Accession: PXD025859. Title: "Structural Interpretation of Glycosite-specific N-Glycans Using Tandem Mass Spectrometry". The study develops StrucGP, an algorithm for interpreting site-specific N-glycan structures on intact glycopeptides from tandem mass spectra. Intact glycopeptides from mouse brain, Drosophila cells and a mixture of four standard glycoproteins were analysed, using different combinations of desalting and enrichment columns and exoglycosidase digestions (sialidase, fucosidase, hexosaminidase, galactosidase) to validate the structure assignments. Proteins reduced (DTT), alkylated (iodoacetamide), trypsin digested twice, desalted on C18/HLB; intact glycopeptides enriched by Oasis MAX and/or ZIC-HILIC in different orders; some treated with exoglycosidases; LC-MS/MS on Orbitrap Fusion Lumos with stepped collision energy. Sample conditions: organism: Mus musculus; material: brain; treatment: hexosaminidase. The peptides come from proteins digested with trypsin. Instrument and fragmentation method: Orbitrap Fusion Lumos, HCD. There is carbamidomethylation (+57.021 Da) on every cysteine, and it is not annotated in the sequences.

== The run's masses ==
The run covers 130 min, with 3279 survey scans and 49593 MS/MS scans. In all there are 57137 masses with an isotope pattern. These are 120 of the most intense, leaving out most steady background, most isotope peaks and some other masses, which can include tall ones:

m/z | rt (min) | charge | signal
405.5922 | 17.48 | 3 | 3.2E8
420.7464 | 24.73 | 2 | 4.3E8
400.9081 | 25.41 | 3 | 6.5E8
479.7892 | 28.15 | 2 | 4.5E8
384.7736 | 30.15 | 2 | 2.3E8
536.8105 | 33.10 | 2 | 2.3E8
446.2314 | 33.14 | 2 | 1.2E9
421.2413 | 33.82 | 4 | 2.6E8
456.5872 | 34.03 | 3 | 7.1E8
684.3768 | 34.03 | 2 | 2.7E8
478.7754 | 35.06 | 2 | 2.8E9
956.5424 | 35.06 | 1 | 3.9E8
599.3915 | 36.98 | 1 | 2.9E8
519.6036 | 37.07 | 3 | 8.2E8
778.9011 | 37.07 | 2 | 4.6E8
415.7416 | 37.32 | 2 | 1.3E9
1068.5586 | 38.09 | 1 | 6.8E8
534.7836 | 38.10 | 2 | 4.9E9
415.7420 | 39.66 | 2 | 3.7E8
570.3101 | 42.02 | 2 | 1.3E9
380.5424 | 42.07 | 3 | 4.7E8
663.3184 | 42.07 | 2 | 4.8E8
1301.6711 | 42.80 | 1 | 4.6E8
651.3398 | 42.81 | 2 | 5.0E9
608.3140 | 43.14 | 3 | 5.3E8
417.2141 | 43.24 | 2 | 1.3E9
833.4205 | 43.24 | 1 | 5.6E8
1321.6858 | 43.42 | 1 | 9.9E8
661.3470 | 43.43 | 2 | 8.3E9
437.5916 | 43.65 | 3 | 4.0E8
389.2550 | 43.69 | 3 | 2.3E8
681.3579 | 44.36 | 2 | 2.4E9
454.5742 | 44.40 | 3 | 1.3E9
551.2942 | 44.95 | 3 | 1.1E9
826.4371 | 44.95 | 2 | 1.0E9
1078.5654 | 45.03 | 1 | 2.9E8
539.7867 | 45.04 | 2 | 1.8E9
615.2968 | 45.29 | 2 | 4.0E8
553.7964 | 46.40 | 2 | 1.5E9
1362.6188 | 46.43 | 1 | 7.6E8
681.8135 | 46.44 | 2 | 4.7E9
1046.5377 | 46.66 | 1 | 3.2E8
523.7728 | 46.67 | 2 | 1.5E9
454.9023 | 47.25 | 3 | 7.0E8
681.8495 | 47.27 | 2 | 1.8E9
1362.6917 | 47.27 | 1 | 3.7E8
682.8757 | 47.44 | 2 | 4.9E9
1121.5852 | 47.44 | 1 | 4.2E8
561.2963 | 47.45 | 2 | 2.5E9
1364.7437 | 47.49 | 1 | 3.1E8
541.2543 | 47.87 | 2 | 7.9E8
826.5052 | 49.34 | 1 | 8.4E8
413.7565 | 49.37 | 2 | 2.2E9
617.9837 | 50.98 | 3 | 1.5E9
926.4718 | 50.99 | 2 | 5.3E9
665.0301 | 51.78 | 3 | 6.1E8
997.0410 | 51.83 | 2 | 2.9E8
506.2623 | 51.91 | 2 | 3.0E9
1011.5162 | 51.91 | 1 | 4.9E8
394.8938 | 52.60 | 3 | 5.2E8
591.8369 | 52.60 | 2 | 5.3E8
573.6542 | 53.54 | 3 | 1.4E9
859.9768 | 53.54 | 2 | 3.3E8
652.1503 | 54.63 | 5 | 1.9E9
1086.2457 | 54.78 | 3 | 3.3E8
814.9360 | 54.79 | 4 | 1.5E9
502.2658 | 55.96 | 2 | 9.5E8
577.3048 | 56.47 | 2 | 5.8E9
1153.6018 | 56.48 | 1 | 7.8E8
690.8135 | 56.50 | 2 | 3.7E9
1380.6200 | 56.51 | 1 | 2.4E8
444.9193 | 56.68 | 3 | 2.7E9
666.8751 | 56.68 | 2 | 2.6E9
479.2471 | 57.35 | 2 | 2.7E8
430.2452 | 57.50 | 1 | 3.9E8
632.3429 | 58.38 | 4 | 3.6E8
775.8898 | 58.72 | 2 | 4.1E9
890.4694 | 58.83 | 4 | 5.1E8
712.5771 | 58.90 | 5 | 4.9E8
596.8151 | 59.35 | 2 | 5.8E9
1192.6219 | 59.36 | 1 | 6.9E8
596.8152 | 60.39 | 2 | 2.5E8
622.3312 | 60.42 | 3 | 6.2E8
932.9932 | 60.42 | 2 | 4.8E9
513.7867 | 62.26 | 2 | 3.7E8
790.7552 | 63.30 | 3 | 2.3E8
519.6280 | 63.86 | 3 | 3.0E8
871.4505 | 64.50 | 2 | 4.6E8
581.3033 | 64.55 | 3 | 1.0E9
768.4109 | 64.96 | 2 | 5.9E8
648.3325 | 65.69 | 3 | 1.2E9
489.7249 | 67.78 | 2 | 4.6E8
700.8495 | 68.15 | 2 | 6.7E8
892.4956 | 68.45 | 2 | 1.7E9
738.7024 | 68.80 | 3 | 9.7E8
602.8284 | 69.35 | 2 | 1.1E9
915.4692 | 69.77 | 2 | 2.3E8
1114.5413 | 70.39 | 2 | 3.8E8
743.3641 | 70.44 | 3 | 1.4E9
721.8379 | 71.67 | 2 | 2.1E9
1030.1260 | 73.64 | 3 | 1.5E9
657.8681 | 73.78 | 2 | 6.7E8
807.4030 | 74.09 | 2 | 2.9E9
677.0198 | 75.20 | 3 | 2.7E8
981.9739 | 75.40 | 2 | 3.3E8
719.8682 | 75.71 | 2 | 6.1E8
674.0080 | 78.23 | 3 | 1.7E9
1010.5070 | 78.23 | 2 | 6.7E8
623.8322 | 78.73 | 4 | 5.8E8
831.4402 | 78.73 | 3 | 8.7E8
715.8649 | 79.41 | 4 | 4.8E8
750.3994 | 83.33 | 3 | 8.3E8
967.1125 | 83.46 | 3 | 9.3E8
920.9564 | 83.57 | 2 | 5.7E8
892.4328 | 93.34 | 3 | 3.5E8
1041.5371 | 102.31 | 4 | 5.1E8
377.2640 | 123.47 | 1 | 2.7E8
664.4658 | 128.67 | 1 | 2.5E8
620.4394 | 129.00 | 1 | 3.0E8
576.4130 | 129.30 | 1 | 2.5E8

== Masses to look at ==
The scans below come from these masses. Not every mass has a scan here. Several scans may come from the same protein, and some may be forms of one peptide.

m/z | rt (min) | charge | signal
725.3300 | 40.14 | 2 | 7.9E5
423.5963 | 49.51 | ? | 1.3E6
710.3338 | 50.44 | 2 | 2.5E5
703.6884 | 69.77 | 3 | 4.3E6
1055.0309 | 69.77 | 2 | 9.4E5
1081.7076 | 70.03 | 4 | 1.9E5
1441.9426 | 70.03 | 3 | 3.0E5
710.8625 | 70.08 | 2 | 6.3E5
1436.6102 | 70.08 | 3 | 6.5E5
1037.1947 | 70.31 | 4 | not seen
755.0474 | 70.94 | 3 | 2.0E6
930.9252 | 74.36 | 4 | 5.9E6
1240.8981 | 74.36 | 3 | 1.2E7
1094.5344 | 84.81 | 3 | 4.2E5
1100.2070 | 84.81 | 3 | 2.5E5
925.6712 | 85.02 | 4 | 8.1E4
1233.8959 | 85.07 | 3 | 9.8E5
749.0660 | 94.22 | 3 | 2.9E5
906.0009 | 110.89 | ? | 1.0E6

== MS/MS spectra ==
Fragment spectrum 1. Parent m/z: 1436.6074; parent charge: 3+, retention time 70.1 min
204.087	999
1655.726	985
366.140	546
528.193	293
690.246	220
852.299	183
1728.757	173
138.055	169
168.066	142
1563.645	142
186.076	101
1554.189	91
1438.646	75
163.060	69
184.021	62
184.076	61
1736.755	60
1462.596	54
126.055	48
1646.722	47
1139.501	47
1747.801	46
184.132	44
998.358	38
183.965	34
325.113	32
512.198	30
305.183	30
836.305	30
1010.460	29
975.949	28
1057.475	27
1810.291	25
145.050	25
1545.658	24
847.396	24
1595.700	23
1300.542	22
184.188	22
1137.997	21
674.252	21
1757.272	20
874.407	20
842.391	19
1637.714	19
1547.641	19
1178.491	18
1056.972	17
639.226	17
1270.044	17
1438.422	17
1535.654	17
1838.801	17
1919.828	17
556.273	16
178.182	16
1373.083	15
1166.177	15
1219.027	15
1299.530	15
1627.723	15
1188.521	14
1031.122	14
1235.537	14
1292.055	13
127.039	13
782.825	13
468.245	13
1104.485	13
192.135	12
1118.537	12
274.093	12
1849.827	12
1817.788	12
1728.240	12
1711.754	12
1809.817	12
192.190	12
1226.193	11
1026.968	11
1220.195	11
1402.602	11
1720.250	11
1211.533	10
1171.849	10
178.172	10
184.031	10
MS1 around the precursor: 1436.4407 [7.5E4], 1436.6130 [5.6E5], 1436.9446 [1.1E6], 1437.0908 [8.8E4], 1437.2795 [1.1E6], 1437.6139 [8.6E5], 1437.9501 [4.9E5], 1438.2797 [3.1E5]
Fragment matches:
y3+ +SAK: 305.183
y4+ +Y: 468.245
b5+: 556.273
b8+ +SGF: 847.396
b9+ +Y: 1010.460
b10+ +E: 1139.501
b11+ +C: 1299.530
b12+ +Y: 1462.596
b13+ +T: 1563.645
a13+: 1535.654
HexNAc fragment: 138.055
HexNAc-2H2O: 168.066
HexNAc-H2O: 186.076
HexNAc: 204.087
HexHexNAc: 366.140
HexHexNAcFuc: 512.198
Hex2HexNAc: 528.193
Y2+++: 1171.849
Y0++: 1554.189
Y1++: 1655.726
Y1+Fuc++: 1728.757
Y2++: 1757.272
b11+ isotope: 1300.542
Rank 1: LQAQDSGFYECYTPSTDTQYLGN[Glycan:HexNAc2Hex4Fuc1]YSAK
Chance of being right: 0.90

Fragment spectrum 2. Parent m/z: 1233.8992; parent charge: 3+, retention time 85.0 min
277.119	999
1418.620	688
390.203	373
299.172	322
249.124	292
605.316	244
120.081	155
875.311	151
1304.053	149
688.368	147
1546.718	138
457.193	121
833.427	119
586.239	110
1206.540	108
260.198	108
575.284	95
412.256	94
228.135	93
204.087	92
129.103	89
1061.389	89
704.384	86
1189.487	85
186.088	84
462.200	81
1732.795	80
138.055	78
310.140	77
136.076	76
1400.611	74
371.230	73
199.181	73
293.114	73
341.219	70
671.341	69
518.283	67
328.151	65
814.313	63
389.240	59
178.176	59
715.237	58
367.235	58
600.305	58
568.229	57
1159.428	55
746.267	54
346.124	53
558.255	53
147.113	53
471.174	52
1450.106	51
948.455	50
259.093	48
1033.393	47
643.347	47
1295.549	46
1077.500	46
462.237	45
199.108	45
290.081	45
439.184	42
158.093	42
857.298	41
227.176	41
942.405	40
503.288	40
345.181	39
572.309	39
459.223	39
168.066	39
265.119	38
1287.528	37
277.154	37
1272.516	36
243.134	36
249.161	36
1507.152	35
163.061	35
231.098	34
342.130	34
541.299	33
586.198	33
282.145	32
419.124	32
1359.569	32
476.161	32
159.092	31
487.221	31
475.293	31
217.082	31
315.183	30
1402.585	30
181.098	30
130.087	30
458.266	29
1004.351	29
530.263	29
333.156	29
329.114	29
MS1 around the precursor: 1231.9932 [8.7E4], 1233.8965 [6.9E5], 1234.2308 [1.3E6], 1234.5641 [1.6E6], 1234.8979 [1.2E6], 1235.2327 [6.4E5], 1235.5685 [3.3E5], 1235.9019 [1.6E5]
Fragment matches:
y1+ +K: 147.113
y2+ +L: 260.198
y3+ +E: 389.240
y4+ +E: 518.283
y5+ +S: 605.316
y6+ +V: 704.384
y7+ +E: 833.427
y8+ +D: 948.455
y9+ +E: 1077.500
y10+ +E: 1206.540
y12+ +PD: 1418.620
y13+ +K: 1546.718
y14+ +W: 1732.795
y21++: 1304.053
y23++ +YE: 1450.106
b2+ +FE: 277.119
b3+ +I: 390.203
b4+ +I: 503.288
b6+ +NA: 688.368
y1-H2O+: 129.103
y1-NH3+: 130.087
y3-H2O+: 371.230
y12-H2O+: 1400.611
y21-NH3++: 1295.549
y22-H2O++: 1359.569
b5-NH3+: 600.305
b6-NH3+: 671.341
a2+: 249.124
a4+: 475.293
internal NA-CO: 158.093
internal PT-H2O: 181.098
internal NA: 186.088
internal PT: 199.108
internal II-CO: 199.181
internal SE: 217.082
internal II: 227.176
internal IN: 228.135
internal TE: 231.098
internal EI: 243.134
internal IY-CO: 249.161
internal EE: 259.093
internal YE-CO: 265.119
internal IY: 277.154
internal EC: 290.081
internal YE: 293.114
internal INA: 299.172
internal EPT-H2O: 310.140
internal WK: 315.183
internal EPT: 328.151
internal IIN: 341.219
internal PDE: 342.130
internal SEE: 346.124
internal IINA: 412.256
internal EEC: 419.124
internal EPTE: 457.193
internal NAIY: 462.237
internal PDEE: 471.174
internal CEW: 476.161
internal PDEED: 586.198
internal PTEEE: 586.239
internal PTEEEC: 746.267
Imm-F: 120.081
Imm-Y: 136.076
Imm-W: 159.092
Rank 1: FEIINAIYEPTEEECEWKPDEEDEVSEELK
Chance of being right: 0.90

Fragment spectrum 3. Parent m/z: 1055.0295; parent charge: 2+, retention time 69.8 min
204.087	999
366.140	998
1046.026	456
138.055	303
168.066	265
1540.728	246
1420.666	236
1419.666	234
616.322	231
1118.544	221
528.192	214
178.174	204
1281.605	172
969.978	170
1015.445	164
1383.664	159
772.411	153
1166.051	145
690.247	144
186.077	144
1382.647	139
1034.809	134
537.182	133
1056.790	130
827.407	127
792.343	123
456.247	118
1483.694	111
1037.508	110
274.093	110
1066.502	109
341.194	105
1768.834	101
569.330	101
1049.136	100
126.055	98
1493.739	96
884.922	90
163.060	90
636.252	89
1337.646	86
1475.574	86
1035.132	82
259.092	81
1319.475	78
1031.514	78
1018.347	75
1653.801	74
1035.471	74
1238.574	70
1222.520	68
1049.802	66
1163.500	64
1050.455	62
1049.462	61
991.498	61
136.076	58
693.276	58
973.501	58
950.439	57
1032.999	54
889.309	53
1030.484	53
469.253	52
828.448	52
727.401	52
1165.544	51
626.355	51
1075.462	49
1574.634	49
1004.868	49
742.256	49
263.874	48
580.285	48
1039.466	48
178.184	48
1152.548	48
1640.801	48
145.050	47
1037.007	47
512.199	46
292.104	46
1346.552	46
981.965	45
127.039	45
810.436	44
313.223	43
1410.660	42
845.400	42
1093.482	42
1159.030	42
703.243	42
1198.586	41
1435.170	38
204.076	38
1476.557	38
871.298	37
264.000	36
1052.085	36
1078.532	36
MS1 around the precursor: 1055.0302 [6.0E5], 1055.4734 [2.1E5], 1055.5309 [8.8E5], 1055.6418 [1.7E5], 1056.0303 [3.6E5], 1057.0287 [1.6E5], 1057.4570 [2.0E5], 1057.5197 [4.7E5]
Fragment matches:
y3+ +HGK: 341.194
y4+ +Q: 469.253
y5+ +F: 616.322
y7+ +GV: 772.411
y9+ +CV: 1031.514
y10+ +S: 1118.544
y11+ +Y: 1281.605
y12+ +T: 1382.647
y13+ +T: 1483.694
y14+ +G: 1540.728
y15+ +L: 1653.801
y15++: 827.407
y16++ +D: 884.922
y18++ +GI: 969.978
b5+: 456.247
b6+ +L: 569.330
b7+ +G: 626.355
b8+ +T: 727.401
b9+ +T: 828.448
b10+ +Y: 991.498
b11+ +S: 1078.532
b12+ +C: 1238.574
b13+ +V: 1337.646
b15+ +GV: 1493.739
b16+ +F: 1640.801
b19++ +QHG: 981.965
b9-H2O+: 810.436
b10-H2O+: 973.501
parent-H2O++: 1046.026
Imm-Y: 136.076
Rank 1: AVGIDLGTTYSCVGVFQHGK
Chance of being right: 0.99

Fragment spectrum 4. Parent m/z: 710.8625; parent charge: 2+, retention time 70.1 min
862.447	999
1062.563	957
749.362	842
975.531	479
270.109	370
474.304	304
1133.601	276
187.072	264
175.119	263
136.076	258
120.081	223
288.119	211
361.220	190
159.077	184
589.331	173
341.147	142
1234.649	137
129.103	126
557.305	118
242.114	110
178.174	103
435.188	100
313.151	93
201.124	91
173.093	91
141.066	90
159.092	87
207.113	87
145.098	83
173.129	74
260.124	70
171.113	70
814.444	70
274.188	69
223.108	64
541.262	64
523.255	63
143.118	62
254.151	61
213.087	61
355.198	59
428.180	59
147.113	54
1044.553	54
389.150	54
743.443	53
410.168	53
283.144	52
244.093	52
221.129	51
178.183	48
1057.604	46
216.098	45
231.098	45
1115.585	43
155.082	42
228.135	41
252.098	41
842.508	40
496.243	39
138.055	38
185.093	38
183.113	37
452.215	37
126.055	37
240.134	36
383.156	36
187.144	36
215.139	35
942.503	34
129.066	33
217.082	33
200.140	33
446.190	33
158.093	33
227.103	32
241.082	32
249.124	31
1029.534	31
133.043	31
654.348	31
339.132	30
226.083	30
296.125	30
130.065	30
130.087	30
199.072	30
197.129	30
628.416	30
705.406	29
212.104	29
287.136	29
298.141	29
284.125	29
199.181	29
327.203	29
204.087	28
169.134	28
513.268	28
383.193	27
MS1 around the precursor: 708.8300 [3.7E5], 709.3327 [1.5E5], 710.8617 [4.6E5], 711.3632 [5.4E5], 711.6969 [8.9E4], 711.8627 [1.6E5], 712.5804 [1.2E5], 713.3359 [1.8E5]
Fragment matches:
y1+ +R: 175.119
y2+ +V: 274.188
y3+ +S: 361.220
y4+ +I: 474.304
y5+ +N[Deamidated]: 589.331
y6+ +C: 749.362
y7+ +L: 862.447
y8+ +L: 975.531
y9+ +S: 1062.563
y10+ +A: 1133.601
y11+ +T: 1234.649
b2+ +GE: 187.072
b3+ +T: 288.119
b5+ +AS: 446.190
y1-NH3+: 158.093
y9-H2O+: 1044.553
y10-H2O+: 1115.585
b3-H2O+: 270.109
b4-H2O+: 341.147
b5-H2O+: 428.180
b6-H2O+: 541.262
b7-H2O+: 654.348
a2+: 159.077
a3+: 260.124
internal TA-CO: 145.098
internal TA-H2O: 155.082
internal TA: 173.093
internal SL-CO: 173.129
internal SL-H2O: 183.113
internal SL: 201.124
internal ET-H2O: 213.087
internal ET: 231.098
internal LCN[Deamidated]: 389.150
Imm-C(cam): 133.043
Rank 1: GETASLLCN[Deamidated]ISVR
Chance of being right: 0.99

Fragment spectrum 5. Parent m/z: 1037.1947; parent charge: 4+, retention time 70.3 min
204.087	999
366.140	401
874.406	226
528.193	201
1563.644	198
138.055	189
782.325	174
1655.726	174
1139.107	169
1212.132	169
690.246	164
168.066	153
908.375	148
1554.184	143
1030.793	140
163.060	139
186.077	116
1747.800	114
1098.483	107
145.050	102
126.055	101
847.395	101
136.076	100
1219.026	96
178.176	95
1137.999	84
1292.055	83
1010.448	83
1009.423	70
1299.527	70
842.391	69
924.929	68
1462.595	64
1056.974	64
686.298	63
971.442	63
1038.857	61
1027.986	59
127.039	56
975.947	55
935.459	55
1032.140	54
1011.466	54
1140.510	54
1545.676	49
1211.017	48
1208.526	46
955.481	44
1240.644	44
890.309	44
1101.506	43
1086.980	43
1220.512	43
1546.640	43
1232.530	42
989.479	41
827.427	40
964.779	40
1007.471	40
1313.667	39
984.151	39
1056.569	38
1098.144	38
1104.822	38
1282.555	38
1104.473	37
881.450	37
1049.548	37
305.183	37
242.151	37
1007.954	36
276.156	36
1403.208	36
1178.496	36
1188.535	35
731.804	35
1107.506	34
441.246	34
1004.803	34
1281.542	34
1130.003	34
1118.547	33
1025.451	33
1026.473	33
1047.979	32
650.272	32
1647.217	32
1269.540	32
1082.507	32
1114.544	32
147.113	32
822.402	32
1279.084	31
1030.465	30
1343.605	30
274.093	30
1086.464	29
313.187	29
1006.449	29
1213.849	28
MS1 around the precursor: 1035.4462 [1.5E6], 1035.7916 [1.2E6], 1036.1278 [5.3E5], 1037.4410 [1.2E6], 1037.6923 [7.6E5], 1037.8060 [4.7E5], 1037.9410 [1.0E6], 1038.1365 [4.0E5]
Fragment matches:
y1+ +K: 147.113
y3+ +SA: 305.183
b2+ +LQ: 242.151
b3+ +A: 313.187
b4+ +Q: 441.246
b8+: 847.395
b9+ +Y: 1010.448
b11+ +EC: 1299.527
b12+ +Y: 1462.595
b13+ +T: 1563.644
y12-NH3+: 1343.605
HexNAc fragment: 138.055
HexNAc-2H2O: 168.066
HexNAc-H2O: 186.077
HexNAc: 204.087
HexHexNAc: 366.140
Hex2HexNAc: 528.193
Y0++: 1554.184
Y1++: 1655.726
Imm-Y: 136.076
Rank 1: LQAQDSGFYECYTPSTDTQYLGNYSAK with an N-glycan of about 1038 Da, composition not settled
Chance of being right: 0.90

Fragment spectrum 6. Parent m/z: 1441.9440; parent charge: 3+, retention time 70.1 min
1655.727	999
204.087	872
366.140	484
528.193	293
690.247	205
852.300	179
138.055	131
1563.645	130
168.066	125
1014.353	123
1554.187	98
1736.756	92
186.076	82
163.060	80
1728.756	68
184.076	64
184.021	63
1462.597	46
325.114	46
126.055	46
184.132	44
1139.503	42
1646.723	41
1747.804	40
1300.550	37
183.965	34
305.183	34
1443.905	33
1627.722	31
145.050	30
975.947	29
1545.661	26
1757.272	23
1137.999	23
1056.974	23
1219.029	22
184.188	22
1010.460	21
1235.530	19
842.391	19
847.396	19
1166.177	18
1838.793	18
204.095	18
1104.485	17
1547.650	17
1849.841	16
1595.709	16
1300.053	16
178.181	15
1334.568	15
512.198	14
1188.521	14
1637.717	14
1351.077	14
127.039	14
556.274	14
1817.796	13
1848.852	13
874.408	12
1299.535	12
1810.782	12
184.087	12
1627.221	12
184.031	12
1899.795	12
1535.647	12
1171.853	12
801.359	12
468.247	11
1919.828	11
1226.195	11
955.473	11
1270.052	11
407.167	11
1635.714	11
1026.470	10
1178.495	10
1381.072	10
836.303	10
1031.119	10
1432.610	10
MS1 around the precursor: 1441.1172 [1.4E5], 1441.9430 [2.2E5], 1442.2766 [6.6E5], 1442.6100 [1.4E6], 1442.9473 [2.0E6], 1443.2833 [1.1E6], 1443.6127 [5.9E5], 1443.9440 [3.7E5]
Fragment matches:
y3+ +SAK: 305.183
y4+ +Y: 468.247
b5+: 556.274
b8+ +SGF: 847.396
b9+ +Y: 1010.460
b10+ +E: 1139.503
b11+ +C: 1299.535
b12+ +Y: 1462.597
b13+ +T: 1563.645
a13+: 1535.647
HexNAc fragment: 138.055
HexNAc-2H2O: 168.066
HexNAc-H2O: 186.076
HexNAc: 204.087
HexHexNAc: 366.140
Hex2HexNAc: 528.193
Y2+++: 1171.853
Y0++: 1554.187
Y1++: 1655.727
Y2++: 1757.272
Rank 1: LQAQDSGFYECYTPSTDTQYLGNYSAK plus an N-glycan near 1216 Da; its composition is open
Chance of being right: 0.90

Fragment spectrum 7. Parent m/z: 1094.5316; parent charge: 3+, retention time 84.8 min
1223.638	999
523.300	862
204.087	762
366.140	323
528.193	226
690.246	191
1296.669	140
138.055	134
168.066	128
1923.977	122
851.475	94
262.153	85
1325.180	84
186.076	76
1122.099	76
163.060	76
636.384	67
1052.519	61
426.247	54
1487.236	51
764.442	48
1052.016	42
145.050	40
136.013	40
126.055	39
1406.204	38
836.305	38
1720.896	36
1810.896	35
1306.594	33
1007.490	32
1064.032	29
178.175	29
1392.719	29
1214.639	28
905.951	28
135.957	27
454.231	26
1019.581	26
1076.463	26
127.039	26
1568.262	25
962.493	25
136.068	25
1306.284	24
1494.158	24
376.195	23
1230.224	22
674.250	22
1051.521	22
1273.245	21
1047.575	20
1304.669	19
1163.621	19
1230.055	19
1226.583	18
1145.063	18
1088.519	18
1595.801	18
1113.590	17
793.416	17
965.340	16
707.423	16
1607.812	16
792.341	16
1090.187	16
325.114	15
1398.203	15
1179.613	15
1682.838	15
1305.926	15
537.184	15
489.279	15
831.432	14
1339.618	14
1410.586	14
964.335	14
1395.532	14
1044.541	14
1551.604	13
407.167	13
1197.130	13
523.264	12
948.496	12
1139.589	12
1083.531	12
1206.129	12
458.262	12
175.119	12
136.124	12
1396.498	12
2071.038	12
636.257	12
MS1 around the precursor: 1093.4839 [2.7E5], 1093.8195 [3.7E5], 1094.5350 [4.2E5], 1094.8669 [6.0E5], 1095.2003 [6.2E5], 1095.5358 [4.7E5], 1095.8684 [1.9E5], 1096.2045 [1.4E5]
Fragment matches:
y1+ +R: 175.119
y4+ +PPG: 426.247
y5+ +P: 523.300
y5++: 262.153
y6+ +L: 636.384
y7+ +A: 707.423
y8+ +G: 764.442
y9+ +S: 851.475
b5+: 454.231
b8+ +PLE: 793.416
b10+ +LL: 1019.581
b11+ +C: 1179.613
b13+ +NV: 1392.719
b16+ +SGA: 1607.812
b17+ +L: 1720.896
HexNAc fragment: 138.055
HexNAc-2H2O: 168.066
HexNAc-H2O: 186.076
HexNAc: 204.087
HexHexNAc: 366.140
Hex2HexNAc: 528.193
Y0++: 1122.099
Y1++: 1223.638
Y1+Fuc++: 1296.669
Y2++: 1325.180
Y2+Fuc++: 1398.203
Y3++: 1406.204
Y4++: 1487.236
Y5++: 1568.262
Rank 1: IGPGEPLELLCN[Glycan:HexNAc2Hex3Fuc1]VSGALPPPGR
Chance of being right: 0.90

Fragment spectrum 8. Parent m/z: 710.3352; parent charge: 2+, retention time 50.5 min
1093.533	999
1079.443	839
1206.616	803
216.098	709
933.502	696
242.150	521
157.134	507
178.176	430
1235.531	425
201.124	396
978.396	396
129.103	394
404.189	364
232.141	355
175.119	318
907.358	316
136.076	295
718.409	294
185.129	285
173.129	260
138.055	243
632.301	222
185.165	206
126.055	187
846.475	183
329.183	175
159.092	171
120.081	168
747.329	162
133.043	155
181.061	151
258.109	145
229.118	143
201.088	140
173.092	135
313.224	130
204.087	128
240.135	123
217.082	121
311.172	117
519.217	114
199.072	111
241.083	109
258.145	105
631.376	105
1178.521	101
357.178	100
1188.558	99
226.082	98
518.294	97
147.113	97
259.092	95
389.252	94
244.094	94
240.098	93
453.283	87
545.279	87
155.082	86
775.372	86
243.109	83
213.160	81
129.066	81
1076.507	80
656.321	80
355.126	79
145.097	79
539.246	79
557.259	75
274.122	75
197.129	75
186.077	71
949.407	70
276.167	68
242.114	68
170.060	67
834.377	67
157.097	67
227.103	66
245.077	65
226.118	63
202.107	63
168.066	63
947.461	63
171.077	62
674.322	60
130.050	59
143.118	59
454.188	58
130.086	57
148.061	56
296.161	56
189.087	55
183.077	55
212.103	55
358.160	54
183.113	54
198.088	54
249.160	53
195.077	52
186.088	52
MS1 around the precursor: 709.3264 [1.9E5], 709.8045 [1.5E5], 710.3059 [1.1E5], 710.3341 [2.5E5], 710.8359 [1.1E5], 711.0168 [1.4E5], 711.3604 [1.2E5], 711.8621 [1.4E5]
Fragment matches:
y1+ +R: 175.119
y2+ +G: 232.141
y4+ +GD: 404.189
y5+ +D: 519.217
y6+ +I: 632.301
y7+ +D: 747.329
y8+ +C: 907.358
y8++: 454.188
y9+ +A: 978.396
y10+ +T: 1079.443
y11+ +V: 1178.521
y12+ +G: 1235.531
b2+ +AI: 185.129
b3+ +G: 242.150
a2+: 157.134
internal GVT-H2O: 240.135
internal GVT: 258.145
internal GVTA: 329.183
Imm-C(cam): 133.043
Rank 1: AIGVTACDIDGDGR
Chance of being right: 0.99

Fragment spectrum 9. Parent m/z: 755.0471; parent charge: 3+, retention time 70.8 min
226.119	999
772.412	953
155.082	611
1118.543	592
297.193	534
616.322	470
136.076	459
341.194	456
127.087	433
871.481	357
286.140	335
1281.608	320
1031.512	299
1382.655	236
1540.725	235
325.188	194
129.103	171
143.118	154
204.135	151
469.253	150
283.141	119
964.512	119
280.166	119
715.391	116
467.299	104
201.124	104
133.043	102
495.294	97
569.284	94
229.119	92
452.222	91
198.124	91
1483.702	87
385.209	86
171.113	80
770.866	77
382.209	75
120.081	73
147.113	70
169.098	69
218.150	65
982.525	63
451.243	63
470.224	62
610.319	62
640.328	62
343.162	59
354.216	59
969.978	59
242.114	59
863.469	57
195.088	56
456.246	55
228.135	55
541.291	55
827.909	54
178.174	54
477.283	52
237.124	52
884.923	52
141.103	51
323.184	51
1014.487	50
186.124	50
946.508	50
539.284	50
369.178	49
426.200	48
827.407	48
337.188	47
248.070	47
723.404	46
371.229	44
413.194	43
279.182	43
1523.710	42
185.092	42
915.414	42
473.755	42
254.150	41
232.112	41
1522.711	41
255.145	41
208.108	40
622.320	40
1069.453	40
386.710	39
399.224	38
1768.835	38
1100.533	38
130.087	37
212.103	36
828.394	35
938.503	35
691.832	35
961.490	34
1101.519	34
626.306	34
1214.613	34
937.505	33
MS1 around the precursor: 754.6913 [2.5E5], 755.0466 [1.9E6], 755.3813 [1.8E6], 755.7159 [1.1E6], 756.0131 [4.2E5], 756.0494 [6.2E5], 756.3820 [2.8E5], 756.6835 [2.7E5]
Relative to scan 3, this peptide measures about 154.08 Da heavier. Recurring here: that scan's y10+, y11+, y12+, y13+, y14+, y15++, y16++ and y18++. Moved by the same mass: that scan's b5+ to 610.319 (b7+ here), b6+ to 723.404 (b8+ here), b9+ to 982.525 (b11+ here).
Fragment matches:
y1+ +K: 147.113
y2+ +G: 204.135
y3+ +H: 341.194
y4+ +Q: 469.253
y5+ +F: 616.322
y6+ +V: 715.391
y7+ +G: 772.412
y7++: 386.710
y8+ +V: 871.481
y9+ +C: 1031.512
y10+ +S: 1118.543
y11+ +Y: 1281.608
y12+ +T: 1382.655
y12++: 691.832
y13+ +T: 1483.702
y14+ +G: 1540.725
y14++: 770.866
y15++ +L: 827.407
y16+ +D: 1768.835
y16++: 884.923
y18++ +GI: 969.978
b2+ +GP: 155.082
b3+ +A: 226.119
b4+ +V: 325.188
b5+ +G: 382.209
b6+ +I: 495.294
b7+ +D: 610.319
b8+ +L: 723.404
b11+ +GTT: 982.525
y1-H2O+: 129.103
y1-NH3+: 130.087
y2-H2O+: 186.124
y3-H2O+: 323.184
y4-H2O+: 451.243
y4-NH3+: 452.222
y9-NH3+: 1014.487
y10-H2O+: 1100.533
y10-NH3+: 1101.519
y14-H2O+: 1522.711
y14-NH3+: 1523.710
b3-H2O+: 208.108
b6-H2O+: 477.283
b10-H2O+: 863.469
b11-H2O+: 964.512
b13-H2O+: 1214.613
a2+: 127.087
a3+: 198.124
a4+: 297.193
a5+: 354.216
a6+: 467.299
internal PA-CO: 141.103
internal AV-CO: 143.118
internal PA: 169.098
internal AV: 171.113
internal HG: 195.088
internal ID-CO: 201.124
internal AVG: 228.135
internal ID: 229.119
internal SC: 248.070
internal GID: 286.140
internal VGID: 385.209
internal GIDL: 399.224
internal FQH: 413.194
Imm-F: 120.081
Imm-C(cam): 133.043
Imm-Y: 136.076
y15++ isotope: 827.909
Rank 1: GPAVGIDLGTTYSCVGVFQHGK
Chance of being right: 0.99

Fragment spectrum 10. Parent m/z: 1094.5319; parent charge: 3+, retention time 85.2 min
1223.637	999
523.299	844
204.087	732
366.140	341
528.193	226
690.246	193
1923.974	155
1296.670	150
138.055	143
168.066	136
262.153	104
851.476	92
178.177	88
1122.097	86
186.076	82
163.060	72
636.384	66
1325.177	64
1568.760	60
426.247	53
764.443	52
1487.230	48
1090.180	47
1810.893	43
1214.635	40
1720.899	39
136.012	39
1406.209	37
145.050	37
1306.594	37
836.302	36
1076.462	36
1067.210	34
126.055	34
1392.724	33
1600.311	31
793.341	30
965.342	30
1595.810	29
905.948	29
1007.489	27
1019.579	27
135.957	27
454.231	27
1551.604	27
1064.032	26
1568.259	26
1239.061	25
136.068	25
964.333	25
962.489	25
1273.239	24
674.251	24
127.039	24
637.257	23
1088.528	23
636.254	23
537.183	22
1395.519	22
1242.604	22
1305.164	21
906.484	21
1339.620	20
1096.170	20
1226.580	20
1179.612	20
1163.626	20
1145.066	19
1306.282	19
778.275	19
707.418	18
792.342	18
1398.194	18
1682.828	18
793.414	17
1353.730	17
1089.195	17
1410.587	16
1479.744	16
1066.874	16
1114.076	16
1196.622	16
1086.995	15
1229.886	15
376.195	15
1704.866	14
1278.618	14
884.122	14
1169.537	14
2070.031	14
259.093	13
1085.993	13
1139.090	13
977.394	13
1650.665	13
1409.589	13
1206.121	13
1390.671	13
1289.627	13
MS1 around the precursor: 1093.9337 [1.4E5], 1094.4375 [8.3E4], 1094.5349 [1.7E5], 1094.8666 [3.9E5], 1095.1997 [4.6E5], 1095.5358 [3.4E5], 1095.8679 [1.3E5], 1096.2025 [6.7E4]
Fragment matches:
y4+: 426.247
y5+ +P: 523.299
y5++: 262.153
y6+ +L: 636.384
y7+ +A: 707.418
y8+ +G: 764.443
y9+ +S: 851.476
b5+: 454.231
b8+ +PLE: 793.414
b10+ +LL: 1019.579
b11+ +C: 1179.612
b13+ +NV: 1392.724
b14+ +S: 1479.744
b17+ +GAL: 1720.899
HexNAc fragment: 138.055
HexNAc-2H2O: 168.066
HexNAc-H2O: 186.076
HexNAc: 204.087
HexHexNAc: 366.140
Hex2HexNAc: 528.193
Y0++: 1122.097
Y1++: 1223.637
Y1+Fuc++: 1296.670
Y2++: 1325.177
Y3++: 1406.209
Y4++: 1487.230
Y5++: 1568.259
Y5++ isotope: 1568.760
Rank 1: IGPGEPLELLCN[Glycan:HexNAc2Hex3Fuc1]VSGALPPPGR
Chance of being right: 0.90

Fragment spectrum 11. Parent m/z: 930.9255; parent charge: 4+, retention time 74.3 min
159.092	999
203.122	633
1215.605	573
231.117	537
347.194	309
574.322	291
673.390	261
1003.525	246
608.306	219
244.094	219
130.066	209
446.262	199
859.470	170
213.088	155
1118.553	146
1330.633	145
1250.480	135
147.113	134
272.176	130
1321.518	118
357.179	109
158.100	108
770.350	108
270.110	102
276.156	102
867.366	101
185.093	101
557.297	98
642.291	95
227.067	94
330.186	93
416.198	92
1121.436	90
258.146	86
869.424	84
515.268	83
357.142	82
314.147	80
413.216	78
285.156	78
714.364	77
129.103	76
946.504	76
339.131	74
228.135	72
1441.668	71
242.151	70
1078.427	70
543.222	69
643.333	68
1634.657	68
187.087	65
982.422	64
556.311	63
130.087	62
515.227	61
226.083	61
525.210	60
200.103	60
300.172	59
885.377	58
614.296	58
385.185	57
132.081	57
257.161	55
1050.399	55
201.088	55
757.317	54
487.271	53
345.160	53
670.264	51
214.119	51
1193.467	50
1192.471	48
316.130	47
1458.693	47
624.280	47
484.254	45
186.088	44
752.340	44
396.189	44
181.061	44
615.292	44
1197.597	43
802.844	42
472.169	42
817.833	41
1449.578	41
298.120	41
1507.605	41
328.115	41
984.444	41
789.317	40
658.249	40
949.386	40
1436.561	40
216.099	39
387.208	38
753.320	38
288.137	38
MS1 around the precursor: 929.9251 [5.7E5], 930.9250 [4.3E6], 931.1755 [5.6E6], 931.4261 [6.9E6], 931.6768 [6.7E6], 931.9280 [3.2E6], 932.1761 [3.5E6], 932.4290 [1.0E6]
Fragment matches:
y1+ +K: 147.113
y2+ +E: 276.156
y3+ +A: 347.194
y4+ +V: 446.262
y5+ +Q: 574.322
y6+ +V: 673.390
y7+ +W: 859.470
y8+ +S: 946.504
y9+ +G: 1003.525
y10+ +D: 1118.553
y11+ +P: 1215.605
y11++: 608.306
y12+ +D: 1330.633
y13+ +Q: 1458.693
b2+ +MV: 231.117
b3+ +V: 330.186
b4+ +G: 387.208
b6+ +GA: 515.268
b8+ +QA: 714.364
b20++: 982.422
y1-H2O+: 129.103
y1-NH3+: 130.087
y2-H2O+: 258.146
y5-H2O+: 556.311
y5-NH3+: 557.297
y11-H2O+: 1197.597
y13-NH3+: 1441.668
a2+: 203.122
a6+: 487.271
internal DP-CO: 185.093
internal GGA: 186.088
internal AQ: 200.103
internal AE: 201.088
internal DP: 213.088
internal VGG: 214.119
internal QD-CO: 216.099
internal VQ: 228.135
internal IQ: 242.151
internal QD: 244.094
internal PDG: 270.110
internal WI-CO: 272.176
internal VGGA: 285.156
internal EW-CO: 288.137
internal EW-H2O: 298.120
internal WI: 300.172
internal GGAQ: 314.147
internal EW: 316.130
internal DPD: 328.115
internal PDGS: 357.142
internal IQD: 357.179
internal PDGSW: 543.222
internal PDGSWV: 642.291
Imm-W: 159.092
Rank 1: MVVGGAQAGDSGTYHCTAAEWIQDPDGSWVQVAEK
Chance of being right: 0.99

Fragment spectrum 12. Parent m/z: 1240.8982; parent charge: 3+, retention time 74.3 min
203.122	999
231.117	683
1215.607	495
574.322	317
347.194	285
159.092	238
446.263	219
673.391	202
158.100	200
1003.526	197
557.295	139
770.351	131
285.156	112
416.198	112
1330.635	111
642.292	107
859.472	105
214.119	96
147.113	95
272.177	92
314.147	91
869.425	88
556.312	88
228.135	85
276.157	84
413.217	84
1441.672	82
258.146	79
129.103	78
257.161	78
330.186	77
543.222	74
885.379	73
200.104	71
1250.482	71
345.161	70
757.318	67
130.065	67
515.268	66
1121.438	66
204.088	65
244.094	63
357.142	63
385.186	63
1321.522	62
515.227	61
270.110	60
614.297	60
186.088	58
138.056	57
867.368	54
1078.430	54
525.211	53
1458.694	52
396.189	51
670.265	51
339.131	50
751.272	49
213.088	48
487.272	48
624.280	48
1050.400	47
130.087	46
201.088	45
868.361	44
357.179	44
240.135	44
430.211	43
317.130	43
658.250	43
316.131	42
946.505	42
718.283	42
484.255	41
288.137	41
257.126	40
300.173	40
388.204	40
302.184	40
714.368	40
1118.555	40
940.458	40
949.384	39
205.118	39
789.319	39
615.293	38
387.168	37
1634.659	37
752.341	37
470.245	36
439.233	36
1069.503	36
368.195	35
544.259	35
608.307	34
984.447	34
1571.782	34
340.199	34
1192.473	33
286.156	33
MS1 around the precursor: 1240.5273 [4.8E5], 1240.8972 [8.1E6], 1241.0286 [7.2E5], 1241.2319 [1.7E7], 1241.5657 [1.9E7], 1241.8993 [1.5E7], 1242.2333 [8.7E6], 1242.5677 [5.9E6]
The same neutral mass as scan 11, in a different charge state and at about the same time. Recurring here: scan 11's y7+, y8+, y9+, y10+, y11+, y11++, y12+ and y13+.
Fragment matches:
y1+ +K: 147.113
y2+ +E: 276.157
y3+ +A: 347.194
y4+ +V: 446.263
y5+ +Q: 574.322
y6+ +V: 673.391
y7+ +W: 859.472
y8+ +S: 946.505
y9+ +G: 1003.526
y10+ +D: 1118.555
y11+ +P: 1215.607
y11++: 608.307
y12+ +D: 1330.635
y13+ +Q: 1458.694
y14+ +I: 1571.782
b2+ +MV: 231.117
b3+ +V: 330.186
b6+ +GGA: 515.268
b8+ +QA: 714.368
y1-H2O+: 129.103
y1-NH3+: 130.087
y2-H2O+: 258.146
y5-H2O+: 556.312
y5-NH3+: 557.295
y13-NH3+: 1441.672
a2+: 203.122
a6+: 487.272
internal GGA: 186.088
internal AQ: 200.104
internal AE: 201.088
internal DP: 213.088
internal VGG: 214.119
internal VQ: 228.135
internal QD: 244.094
internal GAQ: 257.126
internal PDG: 270.110
internal WI-CO: 272.177
internal VGGA: 285.156
internal WV: 286.156
internal EW-CO: 288.137
internal WI: 300.173
internal GGAQ: 314.147
internal EW: 316.131
internal PDGS: 357.142
internal IQD: 357.179
internal AEW: 387.168
internal GSWV: 430.211
internal PDGSW: 543.222
internal PDGSWV: 642.292
Imm-W: 159.092
Rank 1: MVVGGAQAGDSGTYHCTAAEWIQDPDGSWVQVAEK
Chance of being right: 0.99

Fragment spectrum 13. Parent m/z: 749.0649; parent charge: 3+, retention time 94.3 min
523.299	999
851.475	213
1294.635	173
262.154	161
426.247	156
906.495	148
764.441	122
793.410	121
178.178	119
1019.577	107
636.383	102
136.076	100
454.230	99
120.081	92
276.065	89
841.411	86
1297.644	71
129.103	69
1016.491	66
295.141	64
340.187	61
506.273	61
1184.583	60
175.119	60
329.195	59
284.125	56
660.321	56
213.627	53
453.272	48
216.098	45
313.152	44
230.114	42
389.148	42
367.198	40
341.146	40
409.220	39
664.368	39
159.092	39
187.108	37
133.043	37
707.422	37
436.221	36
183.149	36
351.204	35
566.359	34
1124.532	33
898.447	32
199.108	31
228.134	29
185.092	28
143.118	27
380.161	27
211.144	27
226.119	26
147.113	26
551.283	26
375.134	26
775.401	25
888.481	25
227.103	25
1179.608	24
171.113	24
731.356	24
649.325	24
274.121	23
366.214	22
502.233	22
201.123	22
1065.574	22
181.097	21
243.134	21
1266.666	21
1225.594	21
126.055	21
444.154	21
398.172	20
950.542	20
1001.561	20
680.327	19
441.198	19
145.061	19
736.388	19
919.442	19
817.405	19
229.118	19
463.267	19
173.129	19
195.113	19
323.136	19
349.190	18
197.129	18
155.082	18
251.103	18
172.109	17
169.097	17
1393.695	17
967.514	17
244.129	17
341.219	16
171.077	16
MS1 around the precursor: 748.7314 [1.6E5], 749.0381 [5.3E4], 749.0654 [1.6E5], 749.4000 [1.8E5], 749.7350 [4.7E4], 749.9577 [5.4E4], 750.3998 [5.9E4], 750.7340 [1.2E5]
Fragment matches:
y1+ +R: 175.119
y3+ +PG: 329.195
y4+ +P: 426.247
y4++: 213.627
y5+ +P: 523.299
y5++: 262.154
y6+ +L: 636.383
y7+ +A: 707.422
y8+ +G: 764.441
y9+ +S: 851.475
y10+ +V: 950.542
y11+ +N[Deamidated]: 1065.574
y12+ +C: 1225.594
b2+ +IG: 171.113
b5+ +PGE: 454.230
b6+ +P: 551.283
b7+ +L: 664.368
b8+ +E: 793.410
b9+ +L: 906.495
b10+ +L: 1019.577
b11+ +C: 1179.608
b12+ +N[Deamidated]: 1294.635
b13+ +V: 1393.695
y4-NH3+: 409.220
y5-NH3+: 506.273
b5-H2O+: 436.221
b8-H2O+: 775.401
b9-H2O+: 888.481
b10-H2O+: 1001.561
a2+: 143.118
internal SG: 145.061
internal GP: 155.082
internal VS-H2O: 169.097
internal PL-CO: 183.149
internal VS: 187.108
internal PP: 195.113
internal EP-CO: 199.108
internal PL: 211.144
internal SGA: 216.098
internal VSG-H2O: 226.119
internal EP: 227.103
internal LE: 243.134
internal VSG: 244.129
internal LC: 274.121
internal CN[Deamidated]: 276.065
internal PGE: 284.125
internal EPL: 340.187
internal GPGE: 341.146
internal PPPG: 349.190
internal CN[Deamidated]V: 375.134
internal LCN[Deamidated]: 389.148
internal PLEL: 453.272
internal LLCN[Deamidated]: 502.233
internal PLELL: 566.359
Imm-C(cam): 133.043
Rank 1: IGPGEPLELLCN[Deamidated]VSGALPPPGR selected as M+1
Chance of being right: 0.90

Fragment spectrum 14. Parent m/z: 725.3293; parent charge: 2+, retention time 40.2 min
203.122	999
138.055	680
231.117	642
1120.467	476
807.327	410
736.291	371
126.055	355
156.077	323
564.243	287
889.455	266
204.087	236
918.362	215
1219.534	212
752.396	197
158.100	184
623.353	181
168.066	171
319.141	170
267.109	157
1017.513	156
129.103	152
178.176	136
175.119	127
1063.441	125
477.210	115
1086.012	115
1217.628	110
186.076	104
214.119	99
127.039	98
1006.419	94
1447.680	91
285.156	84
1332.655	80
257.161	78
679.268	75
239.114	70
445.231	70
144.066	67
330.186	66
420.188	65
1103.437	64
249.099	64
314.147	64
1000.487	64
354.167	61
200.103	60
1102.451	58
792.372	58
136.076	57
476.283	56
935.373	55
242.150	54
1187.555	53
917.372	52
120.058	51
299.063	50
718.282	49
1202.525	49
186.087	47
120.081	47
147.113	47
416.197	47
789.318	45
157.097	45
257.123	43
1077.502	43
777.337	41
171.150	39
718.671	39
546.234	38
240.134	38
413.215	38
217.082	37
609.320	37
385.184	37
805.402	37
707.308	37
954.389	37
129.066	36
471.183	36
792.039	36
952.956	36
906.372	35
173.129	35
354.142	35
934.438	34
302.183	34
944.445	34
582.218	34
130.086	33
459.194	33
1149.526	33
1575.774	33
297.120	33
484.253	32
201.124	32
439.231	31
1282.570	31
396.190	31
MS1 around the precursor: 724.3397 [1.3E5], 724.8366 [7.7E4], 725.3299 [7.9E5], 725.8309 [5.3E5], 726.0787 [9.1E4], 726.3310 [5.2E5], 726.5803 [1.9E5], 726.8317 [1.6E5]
Fragment matches:
y1+ +H: 156.077
y2+ +Y: 319.141
y3+ +T: 420.188
y4+ +G: 477.210
y5+ +S: 564.243
y6+ +D: 679.268
y7+ +G: 736.291
y8+ +A: 807.327
y10+ +AQ: 1006.419
y11+ +G: 1063.441
y12+ +G: 1120.467
y13+ +V: 1219.534
b2+ +MV: 231.117
b3+ +V: 330.186
y5-H2O+: 546.234
y7-H2O+: 718.282
y8-H2O+: 789.318
y9-H2O+: 917.372
y9-NH3+: 918.362
y12-H2O+: 1102.451
y12-NH3+: 1103.437
a2+: 203.122
internal GA: 129.066
internal VG-CO: 129.103
internal VG: 157.097
internal GGA: 186.087
internal AQ: 200.103
internal VGG: 214.119
internal GAQ: 257.123
internal VGGA: 285.156
internal GGAQ: 314.147
Imm-Y: 136.076
Rank 1: MVVGGAQAGDSGTYH
Chance of being right: 0.99

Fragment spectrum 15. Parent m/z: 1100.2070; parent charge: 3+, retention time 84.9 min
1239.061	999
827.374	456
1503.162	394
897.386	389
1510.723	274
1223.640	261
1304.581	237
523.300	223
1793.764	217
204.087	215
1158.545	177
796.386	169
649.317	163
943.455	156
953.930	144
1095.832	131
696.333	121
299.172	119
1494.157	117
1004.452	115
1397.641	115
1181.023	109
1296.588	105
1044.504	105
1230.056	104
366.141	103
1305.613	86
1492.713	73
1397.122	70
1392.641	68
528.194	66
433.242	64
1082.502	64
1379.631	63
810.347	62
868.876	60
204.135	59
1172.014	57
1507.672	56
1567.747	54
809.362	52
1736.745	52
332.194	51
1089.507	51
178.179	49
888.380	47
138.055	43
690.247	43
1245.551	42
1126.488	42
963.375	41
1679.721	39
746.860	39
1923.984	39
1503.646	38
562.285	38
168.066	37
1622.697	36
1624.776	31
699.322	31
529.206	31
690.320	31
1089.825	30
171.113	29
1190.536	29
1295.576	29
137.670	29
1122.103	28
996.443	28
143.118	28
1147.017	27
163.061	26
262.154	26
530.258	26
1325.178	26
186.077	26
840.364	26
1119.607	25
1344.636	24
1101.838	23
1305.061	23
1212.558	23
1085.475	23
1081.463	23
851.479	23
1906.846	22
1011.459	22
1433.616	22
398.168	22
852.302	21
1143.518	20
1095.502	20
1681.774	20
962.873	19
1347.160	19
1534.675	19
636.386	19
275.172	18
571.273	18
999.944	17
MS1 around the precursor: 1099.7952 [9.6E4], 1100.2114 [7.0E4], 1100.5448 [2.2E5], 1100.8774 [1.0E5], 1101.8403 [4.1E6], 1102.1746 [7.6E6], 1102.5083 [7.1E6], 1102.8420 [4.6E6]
Fragment matches: nothing assigned
Rank 1: no reliable match

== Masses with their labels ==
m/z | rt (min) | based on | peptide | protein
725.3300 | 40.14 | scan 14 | MVVGGAQAGDSGTYH | Igsf8
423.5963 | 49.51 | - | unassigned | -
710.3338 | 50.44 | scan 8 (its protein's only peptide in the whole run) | AIGVTACDIDGDGR | Crtac1 (rests on one peptide)
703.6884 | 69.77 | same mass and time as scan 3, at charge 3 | AVGIDLGTTYSCVGVFQHGK | Hspa8
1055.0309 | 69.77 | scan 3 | AVGIDLGTTYSCVGVFQHGK | Hspa8
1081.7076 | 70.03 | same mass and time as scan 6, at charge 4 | LQAQDSGFYECYTPSTDTQYLGNYSAK carrying about 1216 Da of N-glycan of unsettled composition | Igsf8
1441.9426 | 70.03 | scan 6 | LQAQDSGFYECYTPSTDTQYLGNYSAK plus an N-glycan near 1216 Da; its composition is open | Igsf8
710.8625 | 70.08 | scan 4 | GETASLLCN[Deamidated]ISVR | Igsf8
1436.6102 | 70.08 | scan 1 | LQAQDSGFYECYTPSTDTQYLGN[Glycan:HexNAc2Hex4Fuc1]YSAK | Igsf8
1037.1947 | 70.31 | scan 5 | LQAQDSGFYECYTPSTDTQYLGNYSAK plus an N-glycan near 1038 Da; its composition is open | Igsf8
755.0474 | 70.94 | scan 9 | GPAVGIDLGTTYSCVGVFQHGK | Hspa8
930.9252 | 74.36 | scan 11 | MVVGGAQAGDSGTYHCTAAEWIQDPDGSWVQVAEK | Igsf8
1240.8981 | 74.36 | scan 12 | MVVGGAQAGDSGTYHCTAAEWIQDPDGSWVQVAEK | Igsf8
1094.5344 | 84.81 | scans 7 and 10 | IGPGEPLELLCN[Glycan:HexNAc2Hex3Fuc1]VSGALPPPGR | Igsf8
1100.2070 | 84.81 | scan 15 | unassigned | -
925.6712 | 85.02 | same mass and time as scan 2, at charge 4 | FEIINAIYEPTEEECEWKPDEEDEVSEELK | Nap1l1
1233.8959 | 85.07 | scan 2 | FEIINAIYEPTEEECEWKPDEEDEVSEELK | Nap1l1
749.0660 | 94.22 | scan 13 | IGPGEPLELLCN[Deamidated]VSGALPPPGR selected as M+1 | Igsf8
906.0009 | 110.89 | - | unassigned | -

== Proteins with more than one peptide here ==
- Scans 1, 4, 5, 6, 7, 10, 11, 12, 13 and 14: 5 peptides of Immunoglobulin superfamily member 8 (Igsf8, Q8R366). These scans cover residues 115-141, 253-287, 314-335 and 453-465 of its 611 residues.
- Scans 3 and 9: 2 peptides of Heat shock cognate 71 kDa protein (Hspa8, P63017). These scans cover residues 4-25 of its 646 residues.